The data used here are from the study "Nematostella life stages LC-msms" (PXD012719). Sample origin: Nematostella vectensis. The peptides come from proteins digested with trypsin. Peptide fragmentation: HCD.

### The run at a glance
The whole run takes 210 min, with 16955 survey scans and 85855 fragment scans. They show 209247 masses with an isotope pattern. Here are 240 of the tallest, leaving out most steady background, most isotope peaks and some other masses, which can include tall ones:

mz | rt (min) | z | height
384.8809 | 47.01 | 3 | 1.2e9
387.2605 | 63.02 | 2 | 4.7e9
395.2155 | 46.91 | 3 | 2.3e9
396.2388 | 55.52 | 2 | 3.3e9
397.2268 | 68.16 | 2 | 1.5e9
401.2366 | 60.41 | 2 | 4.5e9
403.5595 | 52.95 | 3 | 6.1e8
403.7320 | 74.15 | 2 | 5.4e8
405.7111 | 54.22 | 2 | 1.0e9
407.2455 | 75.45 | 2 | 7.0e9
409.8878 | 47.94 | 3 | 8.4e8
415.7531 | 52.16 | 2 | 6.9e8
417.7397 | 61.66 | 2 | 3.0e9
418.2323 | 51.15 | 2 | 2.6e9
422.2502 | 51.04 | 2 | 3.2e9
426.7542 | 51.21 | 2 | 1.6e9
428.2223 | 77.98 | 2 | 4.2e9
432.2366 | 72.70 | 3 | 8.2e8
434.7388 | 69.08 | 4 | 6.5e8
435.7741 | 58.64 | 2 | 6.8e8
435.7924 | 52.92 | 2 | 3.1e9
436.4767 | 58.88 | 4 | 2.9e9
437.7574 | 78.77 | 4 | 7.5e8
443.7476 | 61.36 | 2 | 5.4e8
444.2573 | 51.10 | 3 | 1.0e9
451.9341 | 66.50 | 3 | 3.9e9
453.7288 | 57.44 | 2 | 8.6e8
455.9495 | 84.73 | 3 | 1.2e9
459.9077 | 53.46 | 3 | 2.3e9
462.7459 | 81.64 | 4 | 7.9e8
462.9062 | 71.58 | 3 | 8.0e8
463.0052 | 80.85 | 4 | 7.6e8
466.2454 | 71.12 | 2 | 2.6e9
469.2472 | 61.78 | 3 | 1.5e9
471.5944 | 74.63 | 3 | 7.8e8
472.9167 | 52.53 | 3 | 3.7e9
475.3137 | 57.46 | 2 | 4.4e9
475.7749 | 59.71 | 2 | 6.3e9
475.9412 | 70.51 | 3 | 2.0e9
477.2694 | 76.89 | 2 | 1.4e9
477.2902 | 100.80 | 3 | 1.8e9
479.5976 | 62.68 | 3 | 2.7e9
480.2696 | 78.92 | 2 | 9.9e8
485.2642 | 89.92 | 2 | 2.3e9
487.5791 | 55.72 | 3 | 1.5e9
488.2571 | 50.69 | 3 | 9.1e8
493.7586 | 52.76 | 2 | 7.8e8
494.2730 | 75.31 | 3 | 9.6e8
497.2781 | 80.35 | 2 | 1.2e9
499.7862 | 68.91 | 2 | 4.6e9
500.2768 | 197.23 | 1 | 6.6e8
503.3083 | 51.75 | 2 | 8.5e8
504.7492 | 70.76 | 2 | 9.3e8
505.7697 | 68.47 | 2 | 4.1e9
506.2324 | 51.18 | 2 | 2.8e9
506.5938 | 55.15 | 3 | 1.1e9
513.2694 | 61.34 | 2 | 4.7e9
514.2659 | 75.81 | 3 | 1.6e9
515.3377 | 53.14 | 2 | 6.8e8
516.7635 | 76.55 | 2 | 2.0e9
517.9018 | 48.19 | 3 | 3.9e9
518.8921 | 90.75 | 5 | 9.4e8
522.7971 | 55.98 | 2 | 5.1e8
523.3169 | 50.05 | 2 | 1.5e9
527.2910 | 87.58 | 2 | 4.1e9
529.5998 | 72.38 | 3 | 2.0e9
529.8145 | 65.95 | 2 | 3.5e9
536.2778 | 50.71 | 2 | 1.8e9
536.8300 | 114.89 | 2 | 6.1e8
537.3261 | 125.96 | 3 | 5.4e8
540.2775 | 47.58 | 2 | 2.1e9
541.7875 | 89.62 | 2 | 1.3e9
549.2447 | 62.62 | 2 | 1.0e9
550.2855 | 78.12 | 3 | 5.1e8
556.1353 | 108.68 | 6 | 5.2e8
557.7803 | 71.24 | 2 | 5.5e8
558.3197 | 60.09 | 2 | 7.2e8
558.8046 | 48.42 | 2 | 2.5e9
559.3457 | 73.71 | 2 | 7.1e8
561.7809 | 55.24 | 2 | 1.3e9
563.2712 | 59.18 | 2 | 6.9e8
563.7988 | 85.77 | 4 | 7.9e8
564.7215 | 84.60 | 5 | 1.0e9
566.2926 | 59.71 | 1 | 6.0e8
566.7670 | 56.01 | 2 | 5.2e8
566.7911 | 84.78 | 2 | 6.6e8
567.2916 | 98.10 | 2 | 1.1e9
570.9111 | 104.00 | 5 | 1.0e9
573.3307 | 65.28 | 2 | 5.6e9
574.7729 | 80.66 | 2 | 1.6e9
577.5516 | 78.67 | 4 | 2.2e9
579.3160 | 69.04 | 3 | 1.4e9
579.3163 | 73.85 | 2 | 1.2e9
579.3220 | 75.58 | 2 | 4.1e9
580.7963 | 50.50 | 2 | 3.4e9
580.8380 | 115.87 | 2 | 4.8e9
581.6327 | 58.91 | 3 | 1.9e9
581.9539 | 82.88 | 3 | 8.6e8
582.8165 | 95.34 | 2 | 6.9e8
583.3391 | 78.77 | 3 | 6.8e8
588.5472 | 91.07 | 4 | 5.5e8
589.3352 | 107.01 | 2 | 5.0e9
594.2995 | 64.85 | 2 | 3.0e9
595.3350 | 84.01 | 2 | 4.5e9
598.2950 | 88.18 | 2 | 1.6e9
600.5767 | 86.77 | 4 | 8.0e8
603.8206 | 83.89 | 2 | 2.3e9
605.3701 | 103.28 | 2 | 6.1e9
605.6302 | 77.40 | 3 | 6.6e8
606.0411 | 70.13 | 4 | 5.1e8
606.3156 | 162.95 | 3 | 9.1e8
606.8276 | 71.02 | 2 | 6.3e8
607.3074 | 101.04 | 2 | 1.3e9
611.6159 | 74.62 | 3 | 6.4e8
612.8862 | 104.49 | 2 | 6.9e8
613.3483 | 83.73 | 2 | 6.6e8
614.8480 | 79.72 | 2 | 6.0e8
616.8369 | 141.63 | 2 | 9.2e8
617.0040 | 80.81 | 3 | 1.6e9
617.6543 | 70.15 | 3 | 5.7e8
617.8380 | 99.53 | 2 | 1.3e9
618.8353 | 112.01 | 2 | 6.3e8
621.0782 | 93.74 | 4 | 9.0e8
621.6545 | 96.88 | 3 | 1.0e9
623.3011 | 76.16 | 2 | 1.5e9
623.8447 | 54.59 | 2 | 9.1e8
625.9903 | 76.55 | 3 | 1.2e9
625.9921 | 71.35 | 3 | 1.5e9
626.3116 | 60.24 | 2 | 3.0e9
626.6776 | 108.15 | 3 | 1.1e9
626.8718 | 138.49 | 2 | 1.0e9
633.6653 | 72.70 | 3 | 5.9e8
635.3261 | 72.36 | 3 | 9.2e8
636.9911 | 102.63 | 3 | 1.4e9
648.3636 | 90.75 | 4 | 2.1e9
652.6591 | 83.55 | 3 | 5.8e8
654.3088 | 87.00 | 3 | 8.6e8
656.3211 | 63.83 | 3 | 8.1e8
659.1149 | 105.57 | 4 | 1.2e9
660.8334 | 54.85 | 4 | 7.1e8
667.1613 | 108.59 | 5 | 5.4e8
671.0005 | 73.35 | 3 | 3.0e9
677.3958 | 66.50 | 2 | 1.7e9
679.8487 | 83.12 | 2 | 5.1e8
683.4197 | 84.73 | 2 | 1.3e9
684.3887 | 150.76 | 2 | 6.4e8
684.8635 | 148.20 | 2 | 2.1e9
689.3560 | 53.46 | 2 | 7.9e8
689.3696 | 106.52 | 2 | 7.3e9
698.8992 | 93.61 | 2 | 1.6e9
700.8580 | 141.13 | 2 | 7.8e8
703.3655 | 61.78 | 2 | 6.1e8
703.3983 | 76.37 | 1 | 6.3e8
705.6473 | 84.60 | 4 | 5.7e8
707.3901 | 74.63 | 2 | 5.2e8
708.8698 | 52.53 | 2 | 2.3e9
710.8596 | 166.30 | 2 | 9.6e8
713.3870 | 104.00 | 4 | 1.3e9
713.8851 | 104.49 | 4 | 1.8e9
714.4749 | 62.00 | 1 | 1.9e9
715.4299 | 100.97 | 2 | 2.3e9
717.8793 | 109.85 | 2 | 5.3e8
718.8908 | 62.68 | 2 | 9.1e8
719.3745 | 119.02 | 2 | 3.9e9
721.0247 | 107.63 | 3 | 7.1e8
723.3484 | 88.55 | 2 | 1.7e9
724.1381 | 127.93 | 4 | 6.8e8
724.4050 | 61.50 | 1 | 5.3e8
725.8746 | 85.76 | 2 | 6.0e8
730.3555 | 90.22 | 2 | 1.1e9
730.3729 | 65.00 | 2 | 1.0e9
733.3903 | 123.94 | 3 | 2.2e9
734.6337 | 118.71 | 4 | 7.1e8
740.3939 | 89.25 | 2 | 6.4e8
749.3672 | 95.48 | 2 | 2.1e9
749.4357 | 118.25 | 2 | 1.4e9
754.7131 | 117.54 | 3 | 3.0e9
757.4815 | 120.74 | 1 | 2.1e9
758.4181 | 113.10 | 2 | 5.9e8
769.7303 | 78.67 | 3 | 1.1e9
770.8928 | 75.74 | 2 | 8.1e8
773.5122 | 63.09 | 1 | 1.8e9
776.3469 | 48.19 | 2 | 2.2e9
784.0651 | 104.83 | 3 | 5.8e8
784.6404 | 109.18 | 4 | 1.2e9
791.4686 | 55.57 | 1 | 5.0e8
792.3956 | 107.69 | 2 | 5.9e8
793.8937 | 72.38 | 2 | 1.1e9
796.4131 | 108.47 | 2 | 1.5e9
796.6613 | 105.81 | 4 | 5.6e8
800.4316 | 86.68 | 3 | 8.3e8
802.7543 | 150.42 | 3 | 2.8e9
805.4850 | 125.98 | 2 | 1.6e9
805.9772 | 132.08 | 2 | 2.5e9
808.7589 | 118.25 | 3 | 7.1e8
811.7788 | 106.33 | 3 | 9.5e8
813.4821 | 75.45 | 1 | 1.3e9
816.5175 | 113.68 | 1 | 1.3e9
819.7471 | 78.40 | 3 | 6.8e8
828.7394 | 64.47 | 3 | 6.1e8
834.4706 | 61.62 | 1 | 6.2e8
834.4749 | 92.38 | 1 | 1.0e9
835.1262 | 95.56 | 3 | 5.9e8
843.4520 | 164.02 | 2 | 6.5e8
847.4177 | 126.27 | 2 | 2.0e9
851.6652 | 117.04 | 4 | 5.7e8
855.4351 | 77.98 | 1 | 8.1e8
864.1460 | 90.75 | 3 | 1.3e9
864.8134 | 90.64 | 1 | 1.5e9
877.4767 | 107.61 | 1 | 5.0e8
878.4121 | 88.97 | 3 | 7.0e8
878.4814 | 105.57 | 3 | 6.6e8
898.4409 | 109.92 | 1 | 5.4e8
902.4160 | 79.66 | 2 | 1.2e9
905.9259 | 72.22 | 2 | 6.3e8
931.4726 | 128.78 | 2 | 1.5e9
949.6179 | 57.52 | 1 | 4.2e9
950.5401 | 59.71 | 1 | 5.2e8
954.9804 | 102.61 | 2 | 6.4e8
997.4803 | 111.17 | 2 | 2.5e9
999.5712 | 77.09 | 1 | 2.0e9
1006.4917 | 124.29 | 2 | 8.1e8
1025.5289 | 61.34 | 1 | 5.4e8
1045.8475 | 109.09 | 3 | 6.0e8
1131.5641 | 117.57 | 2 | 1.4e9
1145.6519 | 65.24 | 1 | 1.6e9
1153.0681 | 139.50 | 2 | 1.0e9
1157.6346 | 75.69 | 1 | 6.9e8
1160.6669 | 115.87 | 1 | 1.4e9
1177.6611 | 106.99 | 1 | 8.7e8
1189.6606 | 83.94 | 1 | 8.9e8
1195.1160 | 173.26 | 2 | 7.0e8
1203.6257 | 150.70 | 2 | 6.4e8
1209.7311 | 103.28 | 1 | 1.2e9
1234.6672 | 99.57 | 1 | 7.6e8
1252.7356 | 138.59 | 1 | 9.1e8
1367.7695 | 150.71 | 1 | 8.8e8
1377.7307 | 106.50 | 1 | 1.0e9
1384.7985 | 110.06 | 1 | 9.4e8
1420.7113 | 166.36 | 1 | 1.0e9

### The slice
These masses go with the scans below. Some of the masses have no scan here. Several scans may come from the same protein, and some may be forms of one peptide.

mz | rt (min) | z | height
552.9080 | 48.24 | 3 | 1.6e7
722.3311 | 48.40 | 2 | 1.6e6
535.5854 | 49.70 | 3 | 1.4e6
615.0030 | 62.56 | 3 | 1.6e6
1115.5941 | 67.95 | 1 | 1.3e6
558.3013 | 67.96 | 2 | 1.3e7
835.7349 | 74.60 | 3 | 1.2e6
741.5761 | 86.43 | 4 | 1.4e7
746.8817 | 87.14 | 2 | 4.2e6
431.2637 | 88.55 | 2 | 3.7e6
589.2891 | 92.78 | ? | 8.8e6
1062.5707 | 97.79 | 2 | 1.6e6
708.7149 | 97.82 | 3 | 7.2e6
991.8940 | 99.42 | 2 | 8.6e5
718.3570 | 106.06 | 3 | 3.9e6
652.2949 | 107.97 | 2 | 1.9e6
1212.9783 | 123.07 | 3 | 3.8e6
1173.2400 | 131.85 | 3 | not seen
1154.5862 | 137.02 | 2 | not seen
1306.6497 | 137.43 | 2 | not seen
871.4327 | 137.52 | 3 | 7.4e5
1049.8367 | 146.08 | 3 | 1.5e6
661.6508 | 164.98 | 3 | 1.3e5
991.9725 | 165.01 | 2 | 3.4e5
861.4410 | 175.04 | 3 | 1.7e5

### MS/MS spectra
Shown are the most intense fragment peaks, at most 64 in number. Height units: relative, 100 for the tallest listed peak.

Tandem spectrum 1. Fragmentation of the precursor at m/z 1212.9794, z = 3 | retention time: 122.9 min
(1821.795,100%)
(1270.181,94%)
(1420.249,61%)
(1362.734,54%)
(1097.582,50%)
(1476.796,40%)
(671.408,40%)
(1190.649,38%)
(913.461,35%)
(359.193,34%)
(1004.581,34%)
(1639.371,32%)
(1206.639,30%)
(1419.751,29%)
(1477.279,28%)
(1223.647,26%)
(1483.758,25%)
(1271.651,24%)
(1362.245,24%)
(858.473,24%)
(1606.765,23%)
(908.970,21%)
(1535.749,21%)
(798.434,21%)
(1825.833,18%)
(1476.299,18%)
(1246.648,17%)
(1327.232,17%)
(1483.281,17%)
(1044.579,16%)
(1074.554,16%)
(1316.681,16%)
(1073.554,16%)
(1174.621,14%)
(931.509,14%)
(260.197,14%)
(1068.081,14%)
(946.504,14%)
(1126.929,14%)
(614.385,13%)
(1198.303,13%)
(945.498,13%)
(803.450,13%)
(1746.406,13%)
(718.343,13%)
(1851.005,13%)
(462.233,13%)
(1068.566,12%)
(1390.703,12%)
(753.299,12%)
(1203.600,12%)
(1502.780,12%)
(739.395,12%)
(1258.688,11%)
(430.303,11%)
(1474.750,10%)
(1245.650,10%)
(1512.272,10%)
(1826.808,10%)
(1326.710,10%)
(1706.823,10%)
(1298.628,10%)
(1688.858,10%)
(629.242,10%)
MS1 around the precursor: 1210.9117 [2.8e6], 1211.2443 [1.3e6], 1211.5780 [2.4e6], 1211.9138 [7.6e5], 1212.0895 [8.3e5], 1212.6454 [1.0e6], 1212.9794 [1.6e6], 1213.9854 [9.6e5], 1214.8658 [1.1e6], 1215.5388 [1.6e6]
Marked peaks: -
Peptide: none found

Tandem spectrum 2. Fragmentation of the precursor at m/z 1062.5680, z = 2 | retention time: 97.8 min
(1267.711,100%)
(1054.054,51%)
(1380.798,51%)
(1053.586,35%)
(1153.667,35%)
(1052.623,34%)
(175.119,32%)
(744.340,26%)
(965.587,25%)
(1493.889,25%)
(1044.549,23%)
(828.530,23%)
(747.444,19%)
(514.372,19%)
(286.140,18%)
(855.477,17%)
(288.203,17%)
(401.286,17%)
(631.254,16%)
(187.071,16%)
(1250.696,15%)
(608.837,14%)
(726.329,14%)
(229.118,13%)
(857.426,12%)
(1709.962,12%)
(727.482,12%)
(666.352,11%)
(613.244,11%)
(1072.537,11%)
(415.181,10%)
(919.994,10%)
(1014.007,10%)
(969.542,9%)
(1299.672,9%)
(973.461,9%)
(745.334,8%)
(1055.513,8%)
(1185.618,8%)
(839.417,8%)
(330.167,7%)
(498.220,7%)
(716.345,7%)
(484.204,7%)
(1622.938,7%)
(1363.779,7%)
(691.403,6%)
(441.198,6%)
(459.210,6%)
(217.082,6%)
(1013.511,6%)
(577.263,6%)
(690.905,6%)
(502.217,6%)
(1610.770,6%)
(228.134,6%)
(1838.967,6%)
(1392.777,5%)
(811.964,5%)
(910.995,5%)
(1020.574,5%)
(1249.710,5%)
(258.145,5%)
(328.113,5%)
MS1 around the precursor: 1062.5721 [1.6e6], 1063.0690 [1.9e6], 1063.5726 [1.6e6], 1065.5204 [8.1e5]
Marked peaks:
| m/z | ion |
|---|---|
| 175.119 | y1 |
| 187.071 | b2 |
| 217.082 | int. ES |
| 228.134 | int. IN |
| 229.118 | int. EV |
| 258.145 | a3 |
| 286.140 | b3 |
| 288.203 | y2 |
| 330.167 | int. SEL |
| 401.286 | y3 |
| 415.181 | b4 |
| 459.210 | int. ESEL |
| 484.204 | b5-H2O |
| 502.217 | b5 |
| 514.372 | y4 |
| 613.244 | b6-H2O |
| 631.254 | b6 |
| 690.905 | y12 2+ |
| 691.403 | y12 2+ isotope |
| 716.345 | a7 |
| 726.329 | b7-H2O |
| 727.482 | y6 |
| 744.340 | b7 |
| 747.444 | y13 2+ |
| 811.964 | y14 2+ |
| 828.530 | y7 |
| 839.417 | b8-H2O |
| 855.477 | y15 2+ |
| 857.426 | b8 |
| 910.995 | y16-H2O 2+ |
| 919.994 | y16 2+ |
| 965.587 | y8 |
| 969.542 | y17 2+ |
| 1052.623 | y9 |
| 1054.054 | prec-NH3 2+ |
| 1153.667 | y10 |
| 1249.710 | y11-H2O |
| 1250.696 | y11-NH3 |
| 1267.711 | y11 |
| 1363.779 | y12-NH3 |
| 1380.798 | y12 |
| 1493.889 | y13 |
| 1610.770 | b15 |
| 1622.938 | y14 |
| 1709.962 | y15 |
Peptide: GEVESELINTSHTNVLLLR, firm, 99%
From: Leucine zipper transcription factor-like protein 1 (NEMVEDRAFT_v1g91032, A7RRK9)

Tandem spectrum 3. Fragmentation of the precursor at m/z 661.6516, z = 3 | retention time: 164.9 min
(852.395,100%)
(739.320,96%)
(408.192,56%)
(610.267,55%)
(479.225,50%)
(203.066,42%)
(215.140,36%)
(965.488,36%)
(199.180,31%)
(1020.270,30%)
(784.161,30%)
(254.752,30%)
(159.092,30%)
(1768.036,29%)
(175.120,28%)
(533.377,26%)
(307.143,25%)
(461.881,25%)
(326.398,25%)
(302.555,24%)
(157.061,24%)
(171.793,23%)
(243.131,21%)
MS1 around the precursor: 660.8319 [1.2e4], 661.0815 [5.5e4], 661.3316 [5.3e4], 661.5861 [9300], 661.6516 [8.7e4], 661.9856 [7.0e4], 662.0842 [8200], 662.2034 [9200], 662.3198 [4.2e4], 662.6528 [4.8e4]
Marked peaks:
| m/z | ion |
|---|---|
| 159.092 | imm W |
| 203.066 | b2 |
| 215.140 | int. LE-CO |
| 243.131 | int. LE |
| 307.143 | y2 |
| 408.192 | y3 |
| 479.225 | y4 |
| 610.267 | y5 |
| 739.320 | y6 |
| 852.395 | y7 |
| 965.488 | y8 |
Peptide: SDVWSLGC(+57.02)IILEMATC(+57.02)K, firm, 99%
From: Serine/threonine kinase-like domain-containing protein STKLD1 (NEMVEDRAFT_v1g204287, A7RZ36)

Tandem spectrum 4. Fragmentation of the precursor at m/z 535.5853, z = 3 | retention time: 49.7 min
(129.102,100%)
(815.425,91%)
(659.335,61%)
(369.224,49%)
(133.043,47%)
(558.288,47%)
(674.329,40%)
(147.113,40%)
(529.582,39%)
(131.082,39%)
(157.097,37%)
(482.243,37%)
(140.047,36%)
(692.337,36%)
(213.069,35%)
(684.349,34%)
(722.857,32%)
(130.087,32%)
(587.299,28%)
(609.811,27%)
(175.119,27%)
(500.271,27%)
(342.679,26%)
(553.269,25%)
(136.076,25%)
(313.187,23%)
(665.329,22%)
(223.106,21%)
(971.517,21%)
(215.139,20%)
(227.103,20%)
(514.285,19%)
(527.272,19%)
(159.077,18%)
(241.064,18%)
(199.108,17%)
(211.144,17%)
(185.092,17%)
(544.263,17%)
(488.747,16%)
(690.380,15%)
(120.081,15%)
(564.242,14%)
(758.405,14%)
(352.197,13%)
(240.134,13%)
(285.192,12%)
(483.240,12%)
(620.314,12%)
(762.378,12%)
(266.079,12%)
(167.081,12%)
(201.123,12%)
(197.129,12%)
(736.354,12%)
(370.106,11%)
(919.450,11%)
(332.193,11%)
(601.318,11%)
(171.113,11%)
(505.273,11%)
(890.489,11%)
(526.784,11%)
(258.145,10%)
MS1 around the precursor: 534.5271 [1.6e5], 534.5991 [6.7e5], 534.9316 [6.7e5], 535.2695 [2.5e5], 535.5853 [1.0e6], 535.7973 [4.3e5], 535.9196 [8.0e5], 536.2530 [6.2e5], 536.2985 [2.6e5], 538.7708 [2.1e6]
Marked peaks:
| m/z | ion |
|---|---|
| 129.102 | y1-H2O |
| 130.087 | y1-NH3 |
| 133.043 | a1 |
| 147.113 | y1 |
| 258.145 | y2-NH3 |
| 482.243 | y12 3+ |
| 488.747 | y8 2+ |
| 529.582 | prec-H2O 3+ |
| 544.263 | y9-H2O 2+ |
| 553.269 | y9 2+ |
| 564.242 | y4 |
| 609.811 | y10 2+ |
| 665.329 | y11-H2O 2+ |
| 674.329 | y11 2+ |
| 692.337 | y5 |
| 722.857 | y12 2+ |
Peptide: C(+57.02)PEIENGIKEC(+57.02)QK, firm, 99%
From: GH18 domain-containing protein (NEMVEDRAFT_v1g129669, A7SSA8)

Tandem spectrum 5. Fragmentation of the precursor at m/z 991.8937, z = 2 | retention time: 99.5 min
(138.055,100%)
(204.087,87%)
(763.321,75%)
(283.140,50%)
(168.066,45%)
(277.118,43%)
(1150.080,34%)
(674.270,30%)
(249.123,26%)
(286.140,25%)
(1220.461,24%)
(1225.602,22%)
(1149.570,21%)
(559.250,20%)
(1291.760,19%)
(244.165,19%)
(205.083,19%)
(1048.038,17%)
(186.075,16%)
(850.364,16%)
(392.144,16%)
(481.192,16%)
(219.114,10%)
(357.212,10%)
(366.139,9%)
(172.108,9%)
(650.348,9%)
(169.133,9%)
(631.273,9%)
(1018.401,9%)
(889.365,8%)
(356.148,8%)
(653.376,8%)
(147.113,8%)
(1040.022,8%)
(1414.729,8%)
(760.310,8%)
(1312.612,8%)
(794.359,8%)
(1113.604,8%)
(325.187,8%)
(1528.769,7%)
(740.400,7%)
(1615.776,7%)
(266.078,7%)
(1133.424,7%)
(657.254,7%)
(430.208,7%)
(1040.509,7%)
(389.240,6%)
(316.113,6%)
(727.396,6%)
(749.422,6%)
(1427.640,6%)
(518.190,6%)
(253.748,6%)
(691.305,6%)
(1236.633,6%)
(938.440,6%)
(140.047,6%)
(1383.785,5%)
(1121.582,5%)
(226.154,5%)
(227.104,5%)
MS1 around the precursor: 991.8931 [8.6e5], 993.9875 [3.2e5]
Marked peaks:
| m/z | ion |
|---|---|
| 205.083 | y2 |
| 283.140 | int. PGQ |
| 286.140 | b3 |
| 316.113 | y3-H2O |
| 392.144 | int. FED |
| 430.208 | int. PGQF |
| 481.192 | y4 |
| 559.250 | int. PGQFE |
| 631.273 | b6 |
| 760.310 | b7 |
| 763.321 | y7 |
| 850.364 | y8 |
| 889.365 | b8 |
| 1018.401 | b9 |
| 1133.424 | b10 |
| 1220.461 | b11 |
Peptide: IGDVDMEEEDSPGQFEDA, firm, 99%
From: Methylosome subunit pICln (NEMVEDRAFT_v1g240068, A7RR20)

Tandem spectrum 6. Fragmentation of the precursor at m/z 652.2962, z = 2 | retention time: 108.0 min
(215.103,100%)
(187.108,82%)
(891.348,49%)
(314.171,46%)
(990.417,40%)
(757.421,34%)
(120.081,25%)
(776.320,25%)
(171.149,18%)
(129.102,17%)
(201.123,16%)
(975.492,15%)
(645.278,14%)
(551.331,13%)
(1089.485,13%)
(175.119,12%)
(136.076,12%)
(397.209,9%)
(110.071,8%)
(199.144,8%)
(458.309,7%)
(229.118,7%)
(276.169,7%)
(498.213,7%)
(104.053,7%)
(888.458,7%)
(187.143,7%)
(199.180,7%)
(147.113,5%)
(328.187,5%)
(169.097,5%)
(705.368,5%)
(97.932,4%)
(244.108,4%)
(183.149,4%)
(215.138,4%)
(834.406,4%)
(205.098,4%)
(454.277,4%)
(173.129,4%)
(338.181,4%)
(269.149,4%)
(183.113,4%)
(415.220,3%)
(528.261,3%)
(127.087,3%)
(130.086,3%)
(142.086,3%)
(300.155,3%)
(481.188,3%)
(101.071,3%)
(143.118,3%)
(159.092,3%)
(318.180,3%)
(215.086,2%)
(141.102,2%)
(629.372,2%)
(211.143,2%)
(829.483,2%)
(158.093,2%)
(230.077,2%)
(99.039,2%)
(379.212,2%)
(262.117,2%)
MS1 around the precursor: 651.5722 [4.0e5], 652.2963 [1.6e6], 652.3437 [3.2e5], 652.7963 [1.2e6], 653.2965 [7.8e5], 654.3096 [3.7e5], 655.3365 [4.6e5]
Marked peaks:
| m/z | ion |
|---|---|
| 104.053 | imm M |
| 120.081 | imm F |
| 136.076 | imm Y |
| 158.093 | y1-NH3 |
| 171.149 | int. VV-CO |
| 175.119 | y1 |
| 187.108 | a2 |
| 199.144 | int. VV |
| 215.103 | b2 |
| 314.171 | b3 |
| 338.181 | y2 |
| 481.188 | y3-NH3 |
| 498.213 | y3 |
| 528.261 | b5 |
| 645.278 | y4 |
| 776.320 | y5 |
| 891.348 | y6 |
| 990.417 | y7 |
| 1089.485 | y8 |
Peptide: DVVVDMFC(+57.02)YR, firm, 99%
From: Dehydrogenase E1 component domain-containing protein (NEMVEDRAFT_v1g145936, A7T4U0)
Apparently also in the isolation window: DVLSMPSDLGLR (2+, m/z 651.84): b3 328.187, b4 415.220, y4 458.309, y7 757.421, y8 888.458, y9 975.492

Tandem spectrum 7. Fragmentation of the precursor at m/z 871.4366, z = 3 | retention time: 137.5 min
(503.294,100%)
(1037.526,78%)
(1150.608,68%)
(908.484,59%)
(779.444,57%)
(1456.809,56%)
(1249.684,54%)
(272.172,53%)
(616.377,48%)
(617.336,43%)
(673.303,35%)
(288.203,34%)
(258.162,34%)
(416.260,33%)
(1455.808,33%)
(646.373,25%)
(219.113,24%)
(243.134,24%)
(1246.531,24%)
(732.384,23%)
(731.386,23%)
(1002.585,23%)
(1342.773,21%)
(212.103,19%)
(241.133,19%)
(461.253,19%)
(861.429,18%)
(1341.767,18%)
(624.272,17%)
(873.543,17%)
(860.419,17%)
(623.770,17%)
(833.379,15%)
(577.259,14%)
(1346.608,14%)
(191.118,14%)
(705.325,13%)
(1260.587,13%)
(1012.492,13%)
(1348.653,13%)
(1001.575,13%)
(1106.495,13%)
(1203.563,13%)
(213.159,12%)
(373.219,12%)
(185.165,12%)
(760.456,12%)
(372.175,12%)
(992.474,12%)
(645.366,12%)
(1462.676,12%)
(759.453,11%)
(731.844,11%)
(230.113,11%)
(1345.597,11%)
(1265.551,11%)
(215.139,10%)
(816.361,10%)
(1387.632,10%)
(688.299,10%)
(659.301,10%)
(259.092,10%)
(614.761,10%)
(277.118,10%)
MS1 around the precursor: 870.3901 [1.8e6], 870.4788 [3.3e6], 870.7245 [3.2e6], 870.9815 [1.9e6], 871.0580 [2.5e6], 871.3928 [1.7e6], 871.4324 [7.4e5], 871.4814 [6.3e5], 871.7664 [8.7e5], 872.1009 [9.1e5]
Marked peaks:
| m/z | ion |
|---|---|
| 185.165 | int. VL-CO |
| 191.118 | int. AF-CO |
| 212.103 | b2-H2O |
| 213.159 | int. VL |
| 215.139 | int. LE-CO |
| 219.113 | int. AF |
| 230.113 | b2 |
| 243.134 | int. LE |
| 259.092 | int. EE |
| 277.118 | int. FE |
| 288.203 | y2 |
| 372.175 | int. LEE |
| 416.260 | y3 |
| 503.294 | y4 |
| 577.259 | b5 |
| 616.377 | y5 |
| 688.299 | b6-NH3 |
| 705.325 | b6 |
| 779.444 | y6 |
| 816.361 | b8-NH3 |
| 833.379 | b8 |
| 908.484 | y7 |
| 1037.526 | y8 |
| 1150.608 | y9 |
| 1246.531 | b13-H2O |
| 1249.684 | y10 |
| 1345.597 | b14-H2O |
| 1346.608 | b14-H2O isotope |
| 1462.676 | b15 |
Peptide: QTAFEQGAGSEGTVVLEEYLSQLR, firm, 99%
From: Septin-type G domain-containing protein (NEMVEDRAFT_v1g240575, A7RTI7)

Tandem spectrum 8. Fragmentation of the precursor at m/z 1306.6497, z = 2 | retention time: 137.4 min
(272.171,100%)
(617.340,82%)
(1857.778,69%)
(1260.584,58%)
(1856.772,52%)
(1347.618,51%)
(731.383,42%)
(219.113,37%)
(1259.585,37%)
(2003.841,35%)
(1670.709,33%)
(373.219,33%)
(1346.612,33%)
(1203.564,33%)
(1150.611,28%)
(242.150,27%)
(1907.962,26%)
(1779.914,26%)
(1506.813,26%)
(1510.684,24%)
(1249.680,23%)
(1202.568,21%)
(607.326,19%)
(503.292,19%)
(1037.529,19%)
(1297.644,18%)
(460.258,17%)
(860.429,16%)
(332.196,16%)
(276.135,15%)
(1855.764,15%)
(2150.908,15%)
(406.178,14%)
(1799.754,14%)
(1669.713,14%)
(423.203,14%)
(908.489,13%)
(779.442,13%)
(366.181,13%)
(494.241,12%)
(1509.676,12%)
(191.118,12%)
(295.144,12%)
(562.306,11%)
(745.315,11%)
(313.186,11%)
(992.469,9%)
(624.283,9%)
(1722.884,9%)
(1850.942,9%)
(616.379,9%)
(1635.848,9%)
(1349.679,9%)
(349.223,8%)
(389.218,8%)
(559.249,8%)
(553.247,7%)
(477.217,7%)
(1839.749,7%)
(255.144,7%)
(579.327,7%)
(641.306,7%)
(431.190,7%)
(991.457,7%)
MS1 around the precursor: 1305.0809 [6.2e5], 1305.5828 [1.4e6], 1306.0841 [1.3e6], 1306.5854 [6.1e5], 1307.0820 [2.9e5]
The same neutral mass as scan 7, in a different charge state and at about the same time. Recurring here: scan 7's y4, y5, y6, y7, y8, y9 and y10.
Marked peaks:
| m/z | ion |
|---|---|
| 431.190 | b4-NH3 |
| 503.292 | y4 |
| 559.249 | b5-H2O |
| 616.379 | y5 |
| 745.315 | b7-NH3 |
| 779.442 | y6 |
| 908.489 | y7 |
| 1037.529 | y8 |
| 1150.611 | y9 |
| 1249.680 | y10 |
| 1297.644 | prec-H2O 2+ |
| 1506.813 | y13 |
| 1635.848 | y14 |
| 1722.884 | y15 |
| 1779.914 | y16 |
| 1850.942 | y17 |
| 1907.962 | y18 |
Peptide: QTAFEQGAGSEGTVVLEEYLSQLR, firm, 99%
From: Septin-type G domain-containing protein (NEMVEDRAFT_v1g240575, A7RTI7)

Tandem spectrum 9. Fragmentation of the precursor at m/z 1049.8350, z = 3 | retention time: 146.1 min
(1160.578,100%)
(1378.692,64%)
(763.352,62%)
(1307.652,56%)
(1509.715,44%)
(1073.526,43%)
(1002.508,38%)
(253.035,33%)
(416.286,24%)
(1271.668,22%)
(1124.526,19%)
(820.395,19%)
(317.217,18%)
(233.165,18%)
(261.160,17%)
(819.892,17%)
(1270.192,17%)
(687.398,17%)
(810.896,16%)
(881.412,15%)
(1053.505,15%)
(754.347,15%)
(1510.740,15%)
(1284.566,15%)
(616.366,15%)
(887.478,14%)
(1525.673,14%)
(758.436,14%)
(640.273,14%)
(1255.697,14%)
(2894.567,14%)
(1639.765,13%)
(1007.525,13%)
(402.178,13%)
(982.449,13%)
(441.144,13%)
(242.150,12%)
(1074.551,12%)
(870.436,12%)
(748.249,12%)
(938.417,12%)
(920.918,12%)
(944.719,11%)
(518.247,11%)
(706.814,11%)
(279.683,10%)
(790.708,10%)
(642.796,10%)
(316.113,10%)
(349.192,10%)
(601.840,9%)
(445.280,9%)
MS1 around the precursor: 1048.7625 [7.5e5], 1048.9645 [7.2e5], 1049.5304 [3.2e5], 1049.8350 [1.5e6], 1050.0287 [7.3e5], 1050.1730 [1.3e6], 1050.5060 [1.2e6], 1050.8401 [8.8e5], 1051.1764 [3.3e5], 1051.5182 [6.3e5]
Marked peaks:
| m/z | ion |
|---|---|
| 242.150 | int. LQ |
| 316.113 | int. ADE |
| 317.217 | y3 |
| 402.178 | int. C(+57.02)QL |
| 416.286 | y4 |
| 518.247 | b11-H2O 2+ |
| 616.366 | y6 |
| 640.273 | b7 |
| 642.796 | b13 2+ |
| 687.398 | y7 |
| 706.814 | b14 2+ |
| 754.347 | b15-H2O 2+ |
| 758.436 | y8 |
| 763.352 | b15 2+ |
| 810.896 | b16-H2O 2+ |
| 819.892 | b16 2+ |
| 820.395 | b16 2+ isotope |
| 881.412 | b9 |
| 887.478 | y9 |
| 982.449 | b10 |
| 1002.508 | y10 |
| 1053.505 | b11 |
| 1073.526 | y11 |
| 1124.526 | b12 |
| 1160.578 | y12 |
| 1284.566 | b13 |
| 1307.652 | y13 |
| 1378.692 | y14 |
| 1509.715 | y15 |
Peptide: SHAGSAELQTAAC(+57.02)QLLMAFSADEAAAEVIGK, good, 90%
From: Serine/threonine kinase-like domain-containing protein STKLD1 (NEMVEDRAFT_v1g204287, A7RZ36)

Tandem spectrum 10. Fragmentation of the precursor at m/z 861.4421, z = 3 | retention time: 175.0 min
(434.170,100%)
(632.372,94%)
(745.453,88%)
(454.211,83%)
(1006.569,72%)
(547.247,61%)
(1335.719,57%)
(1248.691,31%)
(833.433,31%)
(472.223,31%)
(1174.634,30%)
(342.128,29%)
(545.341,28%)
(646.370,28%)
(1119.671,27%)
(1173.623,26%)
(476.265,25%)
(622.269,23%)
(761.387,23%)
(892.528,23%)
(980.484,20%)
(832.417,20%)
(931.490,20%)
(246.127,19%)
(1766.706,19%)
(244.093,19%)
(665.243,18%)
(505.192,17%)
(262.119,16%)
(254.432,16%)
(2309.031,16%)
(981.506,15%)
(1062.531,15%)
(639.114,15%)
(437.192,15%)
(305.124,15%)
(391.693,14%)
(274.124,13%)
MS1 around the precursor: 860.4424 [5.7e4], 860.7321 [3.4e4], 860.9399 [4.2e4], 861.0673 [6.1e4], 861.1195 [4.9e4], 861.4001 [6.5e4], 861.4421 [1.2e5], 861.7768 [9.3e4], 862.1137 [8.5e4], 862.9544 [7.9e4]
Marked peaks:
| m/z | ion |
|---|---|
| 262.119 | int. NF |
| 342.128 | b3-H2O |
| 505.192 | b4-H2O |
| 545.341 | y5 |
| 622.269 | b5 |
| 632.372 | y6 |
| 745.453 | y7 |
| 892.528 | y8 |
| 1006.569 | y9 |
| 1119.671 | y10 |
| 1248.691 | y11 |
| 1335.719 | y12 |
Peptide: ETEYVPWSAALSEINFISGLLSR, good, 90%
From: Aminopeptidase (NEMVEDRAFT_v1g179195, A7RL33)

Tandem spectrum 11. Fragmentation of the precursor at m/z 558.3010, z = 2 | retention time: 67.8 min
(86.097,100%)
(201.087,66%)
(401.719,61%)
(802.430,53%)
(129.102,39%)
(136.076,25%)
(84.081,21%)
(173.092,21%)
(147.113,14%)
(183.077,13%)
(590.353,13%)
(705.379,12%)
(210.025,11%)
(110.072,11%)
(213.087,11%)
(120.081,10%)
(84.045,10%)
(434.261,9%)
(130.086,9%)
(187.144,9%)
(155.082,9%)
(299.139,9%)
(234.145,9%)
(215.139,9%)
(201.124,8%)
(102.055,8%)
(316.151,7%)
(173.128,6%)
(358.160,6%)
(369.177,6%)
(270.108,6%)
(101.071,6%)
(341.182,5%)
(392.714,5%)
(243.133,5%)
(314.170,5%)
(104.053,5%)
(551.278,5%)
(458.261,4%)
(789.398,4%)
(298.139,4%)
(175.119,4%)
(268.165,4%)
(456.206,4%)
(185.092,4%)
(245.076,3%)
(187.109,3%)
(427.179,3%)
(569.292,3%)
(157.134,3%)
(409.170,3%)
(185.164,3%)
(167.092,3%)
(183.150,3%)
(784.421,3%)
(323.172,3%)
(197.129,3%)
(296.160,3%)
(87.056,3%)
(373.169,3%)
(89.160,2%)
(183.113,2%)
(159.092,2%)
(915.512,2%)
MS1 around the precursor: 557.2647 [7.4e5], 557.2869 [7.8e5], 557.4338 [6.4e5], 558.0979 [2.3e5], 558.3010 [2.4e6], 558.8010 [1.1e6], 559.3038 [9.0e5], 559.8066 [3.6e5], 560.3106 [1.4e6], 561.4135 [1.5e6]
Marked peaks:
| m/z | ion |
|---|---|
| 84.045 | imm E-H2O |
| 84.081 | imm K-NH3 |
| 86.097 | imm L/I |
| 102.055 | a1 |
| 129.102 | y1-H2O |
| 130.086 | y1-NH3 |
| 147.113 | y1 |
| 173.092 | a2 |
| 173.128 | int. SI-CO |
| 183.077 | b2-H2O |
| 183.113 | int. SI-H2O |
| 185.092 | int. PD-CO |
| 187.109 | int. VS |
| 201.087 | b2 |
| 201.124 | int. SI |
| 213.087 | int. PD |
| 234.145 | y2 |
| 270.108 | int. PDG |
| 296.160 | b3-H2O |
| 314.170 | b3 |
| 369.177 | int. PDGV |
| 392.714 | y8-H2O 2+ |
| 401.719 | y8 2+ |
| 434.261 | y4 |
| 456.206 | int. PDGVS |
| 458.261 | y9 2+ |
| 569.292 | int. PDGVSI |
| 590.353 | y6 |
| 705.379 | y7 |
| 784.421 | y8-H2O |
| 802.430 | y8 |
| 915.512 | y9 |
Peptide: EALPDGVSISK, firm, 99%
From: DNA polymerase epsilon subunit 3 (NEMVEDRAFT_v1g170236, A7SG28)

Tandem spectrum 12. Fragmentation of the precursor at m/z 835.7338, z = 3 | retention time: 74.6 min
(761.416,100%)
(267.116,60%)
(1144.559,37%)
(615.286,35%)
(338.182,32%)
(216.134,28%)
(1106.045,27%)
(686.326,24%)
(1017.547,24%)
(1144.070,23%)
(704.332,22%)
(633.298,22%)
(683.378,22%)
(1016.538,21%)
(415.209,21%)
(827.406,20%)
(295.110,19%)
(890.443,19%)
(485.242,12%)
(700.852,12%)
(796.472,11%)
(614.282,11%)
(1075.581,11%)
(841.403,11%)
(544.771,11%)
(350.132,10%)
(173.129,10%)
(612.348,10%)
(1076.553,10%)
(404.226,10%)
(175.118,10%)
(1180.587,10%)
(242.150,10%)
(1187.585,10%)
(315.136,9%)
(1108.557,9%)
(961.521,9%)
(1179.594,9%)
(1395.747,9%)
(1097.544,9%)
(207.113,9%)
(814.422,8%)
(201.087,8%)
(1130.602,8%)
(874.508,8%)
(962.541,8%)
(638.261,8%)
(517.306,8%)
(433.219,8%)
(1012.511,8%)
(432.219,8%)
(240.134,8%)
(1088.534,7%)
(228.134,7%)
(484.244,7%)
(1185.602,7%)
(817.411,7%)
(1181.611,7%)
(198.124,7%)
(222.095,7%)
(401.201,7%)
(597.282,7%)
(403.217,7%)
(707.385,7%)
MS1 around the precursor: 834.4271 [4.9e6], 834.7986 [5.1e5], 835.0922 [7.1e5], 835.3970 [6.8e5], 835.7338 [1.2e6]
Marked peaks:
| m/z | ion |
|---|---|
| 198.124 | y3-NH3 2+ |
| 267.116 | a2 |
| 295.110 | b2 |
| 612.348 | y5 |
| 683.378 | y6 |
| 796.472 | y7 |
| 1012.511 | y18 2+ |
| 1016.538 | y9 |
| 1017.547 | y9 isotope |
| 1130.602 | y10 |
Peptide: MYADENAHLSELNGYIAEAHKK isolated at M+1, good, 85%
From: Ras-GAP domain-containing protein (NEMVEDRAFT_v1g218988, A7SXE3)

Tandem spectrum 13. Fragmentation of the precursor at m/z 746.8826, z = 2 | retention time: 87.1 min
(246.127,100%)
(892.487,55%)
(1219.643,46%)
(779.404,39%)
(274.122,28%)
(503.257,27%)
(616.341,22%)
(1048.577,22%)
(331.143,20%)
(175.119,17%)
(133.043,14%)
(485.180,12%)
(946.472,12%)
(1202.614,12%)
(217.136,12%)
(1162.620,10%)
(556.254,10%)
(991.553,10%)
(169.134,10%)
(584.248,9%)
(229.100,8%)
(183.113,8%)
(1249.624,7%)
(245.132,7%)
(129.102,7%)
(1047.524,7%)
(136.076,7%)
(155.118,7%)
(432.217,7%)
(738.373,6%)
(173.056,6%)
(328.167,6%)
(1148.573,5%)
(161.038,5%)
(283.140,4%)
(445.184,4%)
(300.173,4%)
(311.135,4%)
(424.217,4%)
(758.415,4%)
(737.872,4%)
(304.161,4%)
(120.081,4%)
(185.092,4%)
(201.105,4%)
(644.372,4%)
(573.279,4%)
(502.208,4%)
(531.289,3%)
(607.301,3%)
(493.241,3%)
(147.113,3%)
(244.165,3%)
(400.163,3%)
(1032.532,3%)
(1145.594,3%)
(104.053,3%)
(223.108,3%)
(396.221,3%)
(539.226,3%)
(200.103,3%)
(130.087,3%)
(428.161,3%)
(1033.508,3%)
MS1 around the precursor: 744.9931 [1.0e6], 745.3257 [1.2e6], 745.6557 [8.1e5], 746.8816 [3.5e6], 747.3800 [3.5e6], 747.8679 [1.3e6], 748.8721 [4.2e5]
Marked peaks:
| m/z | ion |
|---|---|
| 133.043 | a1 |
| 136.076 | imm Y |
| 175.119 | y1 |
| 200.103 | int. AQ |
| 246.127 | a2 |
| 274.122 | b2 |
| 304.161 | y2 |
| 331.143 | b3 |
| 428.161 | b4-NH3 |
| 432.217 | y3 |
| 445.184 | b4 |
| 485.180 | b5-NH3 |
| 502.208 | b5 |
| 503.257 | y4 |
| 584.248 | b6-NH3 |
| 616.341 | y5 |
| 737.872 | prec-H2O 2+ |
| 738.373 | prec-NH3 2+ |
| 779.404 | y6 |
| 892.487 | y7 |
| 991.553 | y8 |
| 1048.577 | y9 |
| 1145.594 | y10-NH3 |
| 1162.620 | y10 |
| 1202.614 | y11-NH3 |
| 1219.643 | y11 |
Peptide: C(+57.02)LGNGVLYIAQER, firm, 99%
From: Methylosome subunit pICln (NEMVEDRAFT_v1g240068, A7RR20)

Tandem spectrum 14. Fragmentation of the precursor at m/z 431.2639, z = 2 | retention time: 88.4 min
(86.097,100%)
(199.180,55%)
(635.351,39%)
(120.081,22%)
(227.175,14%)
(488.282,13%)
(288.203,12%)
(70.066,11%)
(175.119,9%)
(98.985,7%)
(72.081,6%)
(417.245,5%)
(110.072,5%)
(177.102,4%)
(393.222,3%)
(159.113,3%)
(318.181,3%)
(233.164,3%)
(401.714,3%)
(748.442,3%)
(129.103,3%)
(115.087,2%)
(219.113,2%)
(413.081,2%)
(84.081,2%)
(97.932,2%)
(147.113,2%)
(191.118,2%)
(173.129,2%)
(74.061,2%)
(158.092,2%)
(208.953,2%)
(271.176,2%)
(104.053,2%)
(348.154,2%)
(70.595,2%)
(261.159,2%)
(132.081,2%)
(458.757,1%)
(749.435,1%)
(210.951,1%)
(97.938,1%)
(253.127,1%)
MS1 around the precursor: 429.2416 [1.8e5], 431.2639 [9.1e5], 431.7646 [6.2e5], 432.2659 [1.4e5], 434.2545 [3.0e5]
Marked peaks:
| m/z | ion |
|---|---|
| 86.097 | imm L/I |
| 120.081 | imm F |
| 158.092 | y1-NH3 |
| 175.119 | y1 |
| 191.118 | int. FA-CO |
| 199.180 | a2 |
| 219.113 | int. FA |
| 227.175 | b2 |
| 233.164 | int. LF-CO |
| 261.159 | int. LF |
| 271.176 | y2-NH3 |
| 288.203 | y2 |
| 318.181 | y5 2+ |
| 348.154 | int. FAE |
| 417.245 | y3 |
| 488.282 | y4 |
| 635.351 | y5 |
Peptide: LLFAELR, firm, 99%
From: Transmembrane protein 33 (NEMVEDRAFT_v1g107256, A7S746)

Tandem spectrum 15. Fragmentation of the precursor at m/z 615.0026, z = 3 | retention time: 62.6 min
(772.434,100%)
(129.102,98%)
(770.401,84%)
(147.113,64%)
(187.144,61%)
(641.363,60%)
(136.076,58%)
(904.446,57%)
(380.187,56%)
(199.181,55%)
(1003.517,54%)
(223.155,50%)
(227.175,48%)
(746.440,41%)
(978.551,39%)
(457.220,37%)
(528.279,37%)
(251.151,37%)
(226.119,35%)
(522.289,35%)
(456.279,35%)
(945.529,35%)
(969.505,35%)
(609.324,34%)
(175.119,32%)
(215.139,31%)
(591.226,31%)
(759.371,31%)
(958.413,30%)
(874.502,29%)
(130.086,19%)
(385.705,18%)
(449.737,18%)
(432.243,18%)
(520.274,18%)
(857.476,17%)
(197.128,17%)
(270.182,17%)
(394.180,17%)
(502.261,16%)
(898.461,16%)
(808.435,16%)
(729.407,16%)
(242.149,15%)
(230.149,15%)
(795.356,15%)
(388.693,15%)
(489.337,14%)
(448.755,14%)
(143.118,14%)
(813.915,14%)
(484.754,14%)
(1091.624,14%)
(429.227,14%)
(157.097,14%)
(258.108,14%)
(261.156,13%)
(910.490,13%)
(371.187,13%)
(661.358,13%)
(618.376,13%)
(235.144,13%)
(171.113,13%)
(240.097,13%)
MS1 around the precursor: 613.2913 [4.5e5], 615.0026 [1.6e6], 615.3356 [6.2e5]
Marked peaks:
| m/z | ion |
|---|---|
| 129.102 | y1-H2O |
| 130.086 | y1-NH3 |
| 147.113 | y1 |
| 385.705 | b6 2+ |
| 449.737 | b7 2+ |
| 489.337 | y4 |
| 528.279 | b4 |
| 609.324 | prec-NH3 3+ |
| 618.376 | y5 |
| 641.363 | b5 |
| 729.407 | y6-NH3 |
| 746.440 | y6 |
| 770.401 | b6 |
| 857.476 | y7-NH3 |
| 874.502 | y7 |
| 898.461 | b7 |
| 945.529 | y8 |
| 969.505 | b8 |
Peptide: LREELEQAQQELTKK, firm, 99%
From: Leucine zipper transcription factor-like protein 1 (NEMVEDRAFT_v1g91032, A7RRK9)

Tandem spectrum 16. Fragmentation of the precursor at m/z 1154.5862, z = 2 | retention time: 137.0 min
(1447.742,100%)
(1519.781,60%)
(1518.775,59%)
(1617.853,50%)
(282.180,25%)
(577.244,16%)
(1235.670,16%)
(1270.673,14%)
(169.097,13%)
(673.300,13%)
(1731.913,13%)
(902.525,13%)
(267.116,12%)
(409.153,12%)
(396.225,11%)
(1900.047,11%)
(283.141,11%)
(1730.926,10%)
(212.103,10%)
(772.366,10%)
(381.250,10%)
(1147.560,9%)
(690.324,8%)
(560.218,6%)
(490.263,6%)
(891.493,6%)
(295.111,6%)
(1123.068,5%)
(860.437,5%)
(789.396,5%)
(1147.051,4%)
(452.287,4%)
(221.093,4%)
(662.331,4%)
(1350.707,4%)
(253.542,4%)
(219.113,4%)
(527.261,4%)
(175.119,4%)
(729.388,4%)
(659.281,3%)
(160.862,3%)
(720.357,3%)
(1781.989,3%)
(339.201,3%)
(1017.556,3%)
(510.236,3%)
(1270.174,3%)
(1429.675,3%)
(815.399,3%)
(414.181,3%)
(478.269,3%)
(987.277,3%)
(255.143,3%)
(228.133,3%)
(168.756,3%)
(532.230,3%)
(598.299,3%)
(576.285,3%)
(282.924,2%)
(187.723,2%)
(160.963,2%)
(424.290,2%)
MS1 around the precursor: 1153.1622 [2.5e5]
Marked peaks:
| m/z | ion |
|---|---|
| 169.097 | int. PA |
| 175.119 | y1 |
| 212.103 | int. NP |
| 219.113 | int. AF |
| 267.116 | a2 |
| 282.180 | int. PAI |
| 283.141 | int. NPA |
| 295.111 | b2 |
| 381.250 | int. PAIV |
| 396.225 | int. NPAI |
| 409.153 | b3 |
| 414.181 | int. MNPA |
| 452.287 | int. PAIVA |
| 490.263 | y4 |
| 560.218 | b5-NH3 |
| 577.244 | b5 |
| 662.331 | a6 |
| 673.300 | b6-NH3 |
| 690.324 | b6 |
| 772.366 | b7-NH3 |
| 789.396 | b7 |
| 860.437 | b8 |
| 902.525 | y8 |
| 1017.556 | y9 |
| 1235.670 | y11 |
| 1350.707 | y12 |
| 1447.742 | y13 |
| 1518.775 | y14 |
| 1519.781 | y14 isotope |
| 1617.853 | y15 |
| 1730.926 | y16 |
Peptide: YMNPAIVAPDAFDIVSISVER isolated at M+1, firm, 99%
From: Ras-GAP domain-containing protein (NEMVEDRAFT_v1g218988, A7SXE3)

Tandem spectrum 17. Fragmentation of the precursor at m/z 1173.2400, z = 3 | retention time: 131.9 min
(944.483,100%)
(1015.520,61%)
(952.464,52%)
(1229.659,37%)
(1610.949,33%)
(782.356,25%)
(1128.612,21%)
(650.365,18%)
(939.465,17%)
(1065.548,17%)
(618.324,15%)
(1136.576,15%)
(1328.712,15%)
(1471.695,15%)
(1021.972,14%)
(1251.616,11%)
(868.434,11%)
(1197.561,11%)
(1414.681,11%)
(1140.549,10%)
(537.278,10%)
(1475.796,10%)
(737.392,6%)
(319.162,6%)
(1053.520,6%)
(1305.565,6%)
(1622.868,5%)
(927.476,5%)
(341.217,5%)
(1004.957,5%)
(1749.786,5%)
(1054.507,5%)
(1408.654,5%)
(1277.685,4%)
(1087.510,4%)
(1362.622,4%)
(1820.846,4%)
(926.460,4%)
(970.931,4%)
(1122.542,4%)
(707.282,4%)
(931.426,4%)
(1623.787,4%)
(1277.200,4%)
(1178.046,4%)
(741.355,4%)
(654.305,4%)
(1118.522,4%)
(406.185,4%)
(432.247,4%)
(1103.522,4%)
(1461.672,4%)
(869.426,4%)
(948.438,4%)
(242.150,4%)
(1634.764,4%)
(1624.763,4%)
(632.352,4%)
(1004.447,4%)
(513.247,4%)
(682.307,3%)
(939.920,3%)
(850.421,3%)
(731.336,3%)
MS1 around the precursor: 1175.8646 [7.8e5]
Marked peaks:
| m/z | ion |
|---|---|
| 242.150 | int. AGI |
| 319.162 | y3 |
| 406.185 | b5-H2O |
| 432.247 | y4 |
| 513.247 | int. PTQW |
| 537.278 | b6 |
| 618.324 | y5 |
| 632.352 | b7-H2O |
| 650.365 | b7 |
| 737.392 | b8 |
| 741.355 | int. PTQWLD |
| 850.421 | b9-H2O |
| 868.434 | b9 |
| 926.460 | y8-H2O |
| 939.465 | b10 |
| 939.920 | b20-NH3 2+ |
| 944.483 | y8 |
| 948.438 | b20 2+ |
| 1015.520 | y9 |
| 1021.972 | b21 2+ |
| 1053.520 | b11 |
| 1122.542 | b12-H2O |
| 1128.612 | y10 |
| 1140.549 | b12 |
| 1197.561 | b13 |
| 1229.659 | y11 |
| 1328.712 | y12 |
| 1408.654 | b15 |
| 1475.796 | y13 |
| 1622.868 | y14 |
| 1749.786 | b19-H2O |
Peptide: HTGAGILSMANSGPNTNGSQFFVTLAPTQWLDGK, firm, 99%
From: Peptidyl-prolyl cis-trans isomerase (NEMVEDRAFT_v1g235575, A7SJU0)

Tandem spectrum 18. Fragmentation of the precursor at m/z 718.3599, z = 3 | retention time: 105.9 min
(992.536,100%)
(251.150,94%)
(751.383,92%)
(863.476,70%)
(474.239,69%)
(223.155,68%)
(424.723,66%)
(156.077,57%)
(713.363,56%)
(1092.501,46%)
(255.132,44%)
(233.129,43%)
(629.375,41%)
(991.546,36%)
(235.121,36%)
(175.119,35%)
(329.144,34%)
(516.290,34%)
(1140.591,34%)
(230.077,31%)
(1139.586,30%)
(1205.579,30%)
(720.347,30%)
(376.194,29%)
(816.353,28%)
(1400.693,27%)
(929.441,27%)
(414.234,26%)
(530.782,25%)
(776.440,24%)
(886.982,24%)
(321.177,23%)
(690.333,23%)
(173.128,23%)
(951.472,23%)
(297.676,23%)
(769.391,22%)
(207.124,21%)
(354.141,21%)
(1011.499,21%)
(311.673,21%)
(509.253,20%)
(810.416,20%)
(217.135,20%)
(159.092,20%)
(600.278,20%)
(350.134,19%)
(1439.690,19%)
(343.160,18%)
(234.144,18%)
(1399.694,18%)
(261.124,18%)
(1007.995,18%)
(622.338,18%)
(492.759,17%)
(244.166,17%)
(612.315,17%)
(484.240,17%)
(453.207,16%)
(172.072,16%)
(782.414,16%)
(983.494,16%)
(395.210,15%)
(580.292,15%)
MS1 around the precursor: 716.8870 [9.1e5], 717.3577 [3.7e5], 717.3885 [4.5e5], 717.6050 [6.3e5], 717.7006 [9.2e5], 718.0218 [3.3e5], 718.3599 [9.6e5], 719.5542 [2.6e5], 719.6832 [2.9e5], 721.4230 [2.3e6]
Marked peaks:
| m/z | ion |
|---|---|
| 223.155 | a2 |
| 234.144 | y2 |
| 251.150 | b2 |
| 321.177 | y3 |
| 350.134 | int. SDF |
| 453.207 | b4 |
| 474.239 | b8 2+ |
| 484.240 | y4 |
| 530.782 | b9 2+ |
| 600.278 | b5 |
| 612.315 | b10 2+ |
| 713.363 | b6 |
| 720.347 | y12 2+ |
| 769.391 | b13 2+ |
| 782.414 | a7 |
| 810.416 | b7 |
| 816.353 | y7 |
| 929.441 | y8 |
| 1007.995 | y17 2+ |
| 1092.501 | y9 |
| 1205.579 | y10 |
| 1439.690 | y12 |
Peptide: HLSDFLPHLYISNMYSSK isolated at M+1, firm, 99%
From: DNA primase large subunit (NEMVEDRAFT_v1g179624, A7RM38)

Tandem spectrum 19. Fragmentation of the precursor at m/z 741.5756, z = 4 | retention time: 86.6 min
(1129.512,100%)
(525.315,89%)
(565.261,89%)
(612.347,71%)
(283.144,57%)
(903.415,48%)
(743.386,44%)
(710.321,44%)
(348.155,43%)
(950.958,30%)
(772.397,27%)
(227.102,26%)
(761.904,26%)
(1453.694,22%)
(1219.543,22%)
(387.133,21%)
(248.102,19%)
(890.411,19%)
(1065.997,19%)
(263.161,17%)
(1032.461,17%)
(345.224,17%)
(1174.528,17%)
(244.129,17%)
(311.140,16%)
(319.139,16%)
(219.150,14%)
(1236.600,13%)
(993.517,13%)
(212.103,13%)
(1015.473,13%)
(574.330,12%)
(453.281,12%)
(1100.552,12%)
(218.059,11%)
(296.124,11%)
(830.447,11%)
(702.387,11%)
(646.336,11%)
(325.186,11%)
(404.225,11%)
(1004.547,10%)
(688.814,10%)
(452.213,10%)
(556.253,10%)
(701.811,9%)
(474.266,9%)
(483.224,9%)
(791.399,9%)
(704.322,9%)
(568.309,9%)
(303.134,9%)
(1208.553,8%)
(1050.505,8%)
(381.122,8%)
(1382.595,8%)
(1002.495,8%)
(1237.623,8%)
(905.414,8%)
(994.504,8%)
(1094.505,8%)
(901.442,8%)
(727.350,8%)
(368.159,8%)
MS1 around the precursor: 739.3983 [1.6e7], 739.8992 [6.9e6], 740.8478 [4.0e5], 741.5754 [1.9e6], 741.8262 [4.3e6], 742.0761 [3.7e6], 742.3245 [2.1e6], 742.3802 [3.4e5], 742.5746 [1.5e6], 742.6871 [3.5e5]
Marked peaks: -
Peptide: unknown

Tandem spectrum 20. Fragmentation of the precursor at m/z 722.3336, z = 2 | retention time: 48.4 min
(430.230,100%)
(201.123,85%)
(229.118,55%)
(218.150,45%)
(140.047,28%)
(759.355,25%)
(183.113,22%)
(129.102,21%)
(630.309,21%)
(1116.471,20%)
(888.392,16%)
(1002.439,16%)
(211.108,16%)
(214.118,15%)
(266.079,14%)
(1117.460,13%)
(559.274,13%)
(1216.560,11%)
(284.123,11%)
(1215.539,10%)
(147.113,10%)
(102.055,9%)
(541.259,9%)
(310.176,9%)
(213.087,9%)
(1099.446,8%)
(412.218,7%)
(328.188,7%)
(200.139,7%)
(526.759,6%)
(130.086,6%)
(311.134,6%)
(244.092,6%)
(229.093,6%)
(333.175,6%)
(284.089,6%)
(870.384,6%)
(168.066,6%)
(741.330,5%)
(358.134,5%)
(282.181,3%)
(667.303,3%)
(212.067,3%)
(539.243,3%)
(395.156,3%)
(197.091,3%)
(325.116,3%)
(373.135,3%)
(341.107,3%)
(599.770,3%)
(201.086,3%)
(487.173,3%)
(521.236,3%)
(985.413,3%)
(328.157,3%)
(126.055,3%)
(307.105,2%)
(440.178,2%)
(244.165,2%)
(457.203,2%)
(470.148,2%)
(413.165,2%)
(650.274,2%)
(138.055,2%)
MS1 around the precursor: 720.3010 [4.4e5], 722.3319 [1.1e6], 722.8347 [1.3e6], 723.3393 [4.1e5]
Marked peaks:
| m/z | ion |
|---|---|
| 102.055 | a1 |
| 129.102 | y1-H2O |
| 130.086 | y1-NH3 |
| 147.113 | y1 |
| 200.139 | y2-H2O |
| 201.086 | int. EA |
| 201.123 | a2 |
| 211.108 | b2-H2O |
| 213.087 | int. PD |
| 214.118 | int. VN |
| 218.150 | y2 |
| 229.093 | int. NN |
| 229.118 | b2 |
| 244.092 | int. NE |
| 284.123 | int. PDA |
| 310.176 | b3-H2O |
| 328.188 | b3 |
| 333.175 | y3 |
| 358.134 | int. NNE |
| 373.135 | int. NEE |
| 412.218 | y4-H2O |
| 413.165 | int. AEPD |
| 430.230 | y4 |
| 457.203 | int. VNNE |
| 539.243 | b5-NH3 |
| 541.259 | y5-H2O |
| 559.274 | y5 |
| 599.770 | y11-NH3 2+ |
| 630.309 | y6 |
| 667.303 | b6-H2O |
| 741.330 | y7-H2O |
| 759.355 | y7 |
| 870.384 | y8-H2O |
| 888.392 | y8 |
| 985.413 | y9-NH3 |
| 1002.439 | y9 |
| 1099.446 | y10-NH3 |
| 1116.471 | y10 |
| 1215.539 | y11 |
Peptide: EVVNNEEAEPDAK, firm, 99%
From: DNA polymerase epsilon subunit 3 (NEMVEDRAFT_v1g170236, A7SG28)

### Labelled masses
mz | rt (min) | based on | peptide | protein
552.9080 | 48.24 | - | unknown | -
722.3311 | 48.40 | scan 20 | EVVNNEEAEPDAK | DNA polymerase epsilon subunit 3 (A7SG28)
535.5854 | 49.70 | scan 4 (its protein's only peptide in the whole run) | C(+57.02)PEIENGIKEC(+57.02)QK | GH18 domain-containing protein (A7SSA8) (rests on one peptide)
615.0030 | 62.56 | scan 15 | LREELEQAQQELTKK | Leucine zipper transcription factor-like protein 1 (A7RRK9)
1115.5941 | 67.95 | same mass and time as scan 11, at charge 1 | EALPDGVSISK | DNA polymerase epsilon subunit 3 (A7SG28)
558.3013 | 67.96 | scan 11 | EALPDGVSISK | DNA polymerase epsilon subunit 3 (A7SG28)
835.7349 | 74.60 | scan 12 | MYADENAHLSELNGYIAEAHKK isolated at M+1 | Ras-GAP domain-containing protein (A7SXE3)
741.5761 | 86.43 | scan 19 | unknown | -
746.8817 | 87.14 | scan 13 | C(+57.02)LGNGVLYIAQER | Methylosome subunit pICln (A7RR20)
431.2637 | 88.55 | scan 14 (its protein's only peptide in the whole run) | LLFAELR | Transmembrane protein 33 (A7S746) (rests on one peptide)
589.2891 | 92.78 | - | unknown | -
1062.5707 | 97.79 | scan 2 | GEVESELINTSHTNVLLLR | Leucine zipper transcription factor-like protein 1 (A7RRK9)
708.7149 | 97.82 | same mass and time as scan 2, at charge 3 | GEVESELINTSHTNVLLLR | Leucine zipper transcription factor-like protein 1 (A7RRK9)
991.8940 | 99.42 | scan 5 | IGDVDMEEEDSPGQFEDA | Methylosome subunit pICln (A7RR20)
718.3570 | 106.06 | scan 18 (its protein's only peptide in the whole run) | HLSDFLPHLYISNMYSSK isolated at M+1 | DNA primase large subunit (A7RM38) (rests on one peptide)
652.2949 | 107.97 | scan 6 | DVVVDMFC(+57.02)YR | Dehydrogenase E1 component domain-containing protein (A7T4U0)
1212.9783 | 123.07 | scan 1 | unknown | -
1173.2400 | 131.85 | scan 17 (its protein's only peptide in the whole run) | HTGAGILSMANSGPNTNGSQFFVTLAPTQWLDGK | Peptidyl-prolyl cis-trans isomerase (A7SJU0) (rests on one peptide)
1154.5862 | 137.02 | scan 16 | YMNPAIVAPDAFDIVSISVER isolated at M+1 | Ras-GAP domain-containing protein (A7SXE3)
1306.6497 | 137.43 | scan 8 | QTAFEQGAGSEGTVVLEEYLSQLR | Septin-type G domain-containing protein (A7RTI7)
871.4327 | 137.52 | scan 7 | QTAFEQGAGSEGTVVLEEYLSQLR | Septin-type G domain-containing protein (A7RTI7)
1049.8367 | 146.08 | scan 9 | SHAGSAELQTAAC(+57.02)QLLMAFSADEAAAEVIGK | Serine/threonine kinase-like domain-containing protein STKLD1 (A7RZ36)
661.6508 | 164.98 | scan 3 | SDVWSLGC(+57.02)IILEMATC(+57.02)K | Serine/threonine kinase-like domain-containing protein STKLD1 (A7RZ36)
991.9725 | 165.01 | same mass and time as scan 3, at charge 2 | SDVWSLGC(+57.02)IILEMATC(+57.02)K | Serine/threonine kinase-like domain-containing protein STKLD1 (A7RZ36)
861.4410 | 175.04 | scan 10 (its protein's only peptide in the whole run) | ETEYVPWSAALSEINFISGLLSR | Aminopeptidase (A7RL33) (rests on one peptide)

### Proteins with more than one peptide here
- Scans 2 and 15: 2 peptides of Leucine zipper transcription factor-like protein 1 (NEMVEDRAFT_v1g91032, A7RRK9). These scans cover residues 65-83 and 253-267 of its 297 residues.
- Scans 3 and 9: 2 peptides of Serine/threonine kinase-like domain-containing protein STKLD1 (NEMVEDRAFT_v1g204287, A7RZ36). These scans cover residues 189-205 and 362-392 of its 592 residues.
- Scans 5 and 13: 2 peptides of Methylosome subunit pICln (NEMVEDRAFT_v1g240068, A7RR20). These scans cover residues 29-41 and 182-199 of its 199 residues.
- Scans 11 and 20: 2 peptides of DNA polymerase epsilon subunit 3 (NEMVEDRAFT_v1g170236, A7SG28). These scans cover residues 21-31 and 112-124 of its 149 residues.
- Scans 12 and 16: 2 peptides of Ras-GAP domain-containing protein (NEMVEDRAFT_v1g218988, A7SXE3). These scans cover residues 283-303 and 328-349 of its 794 residues.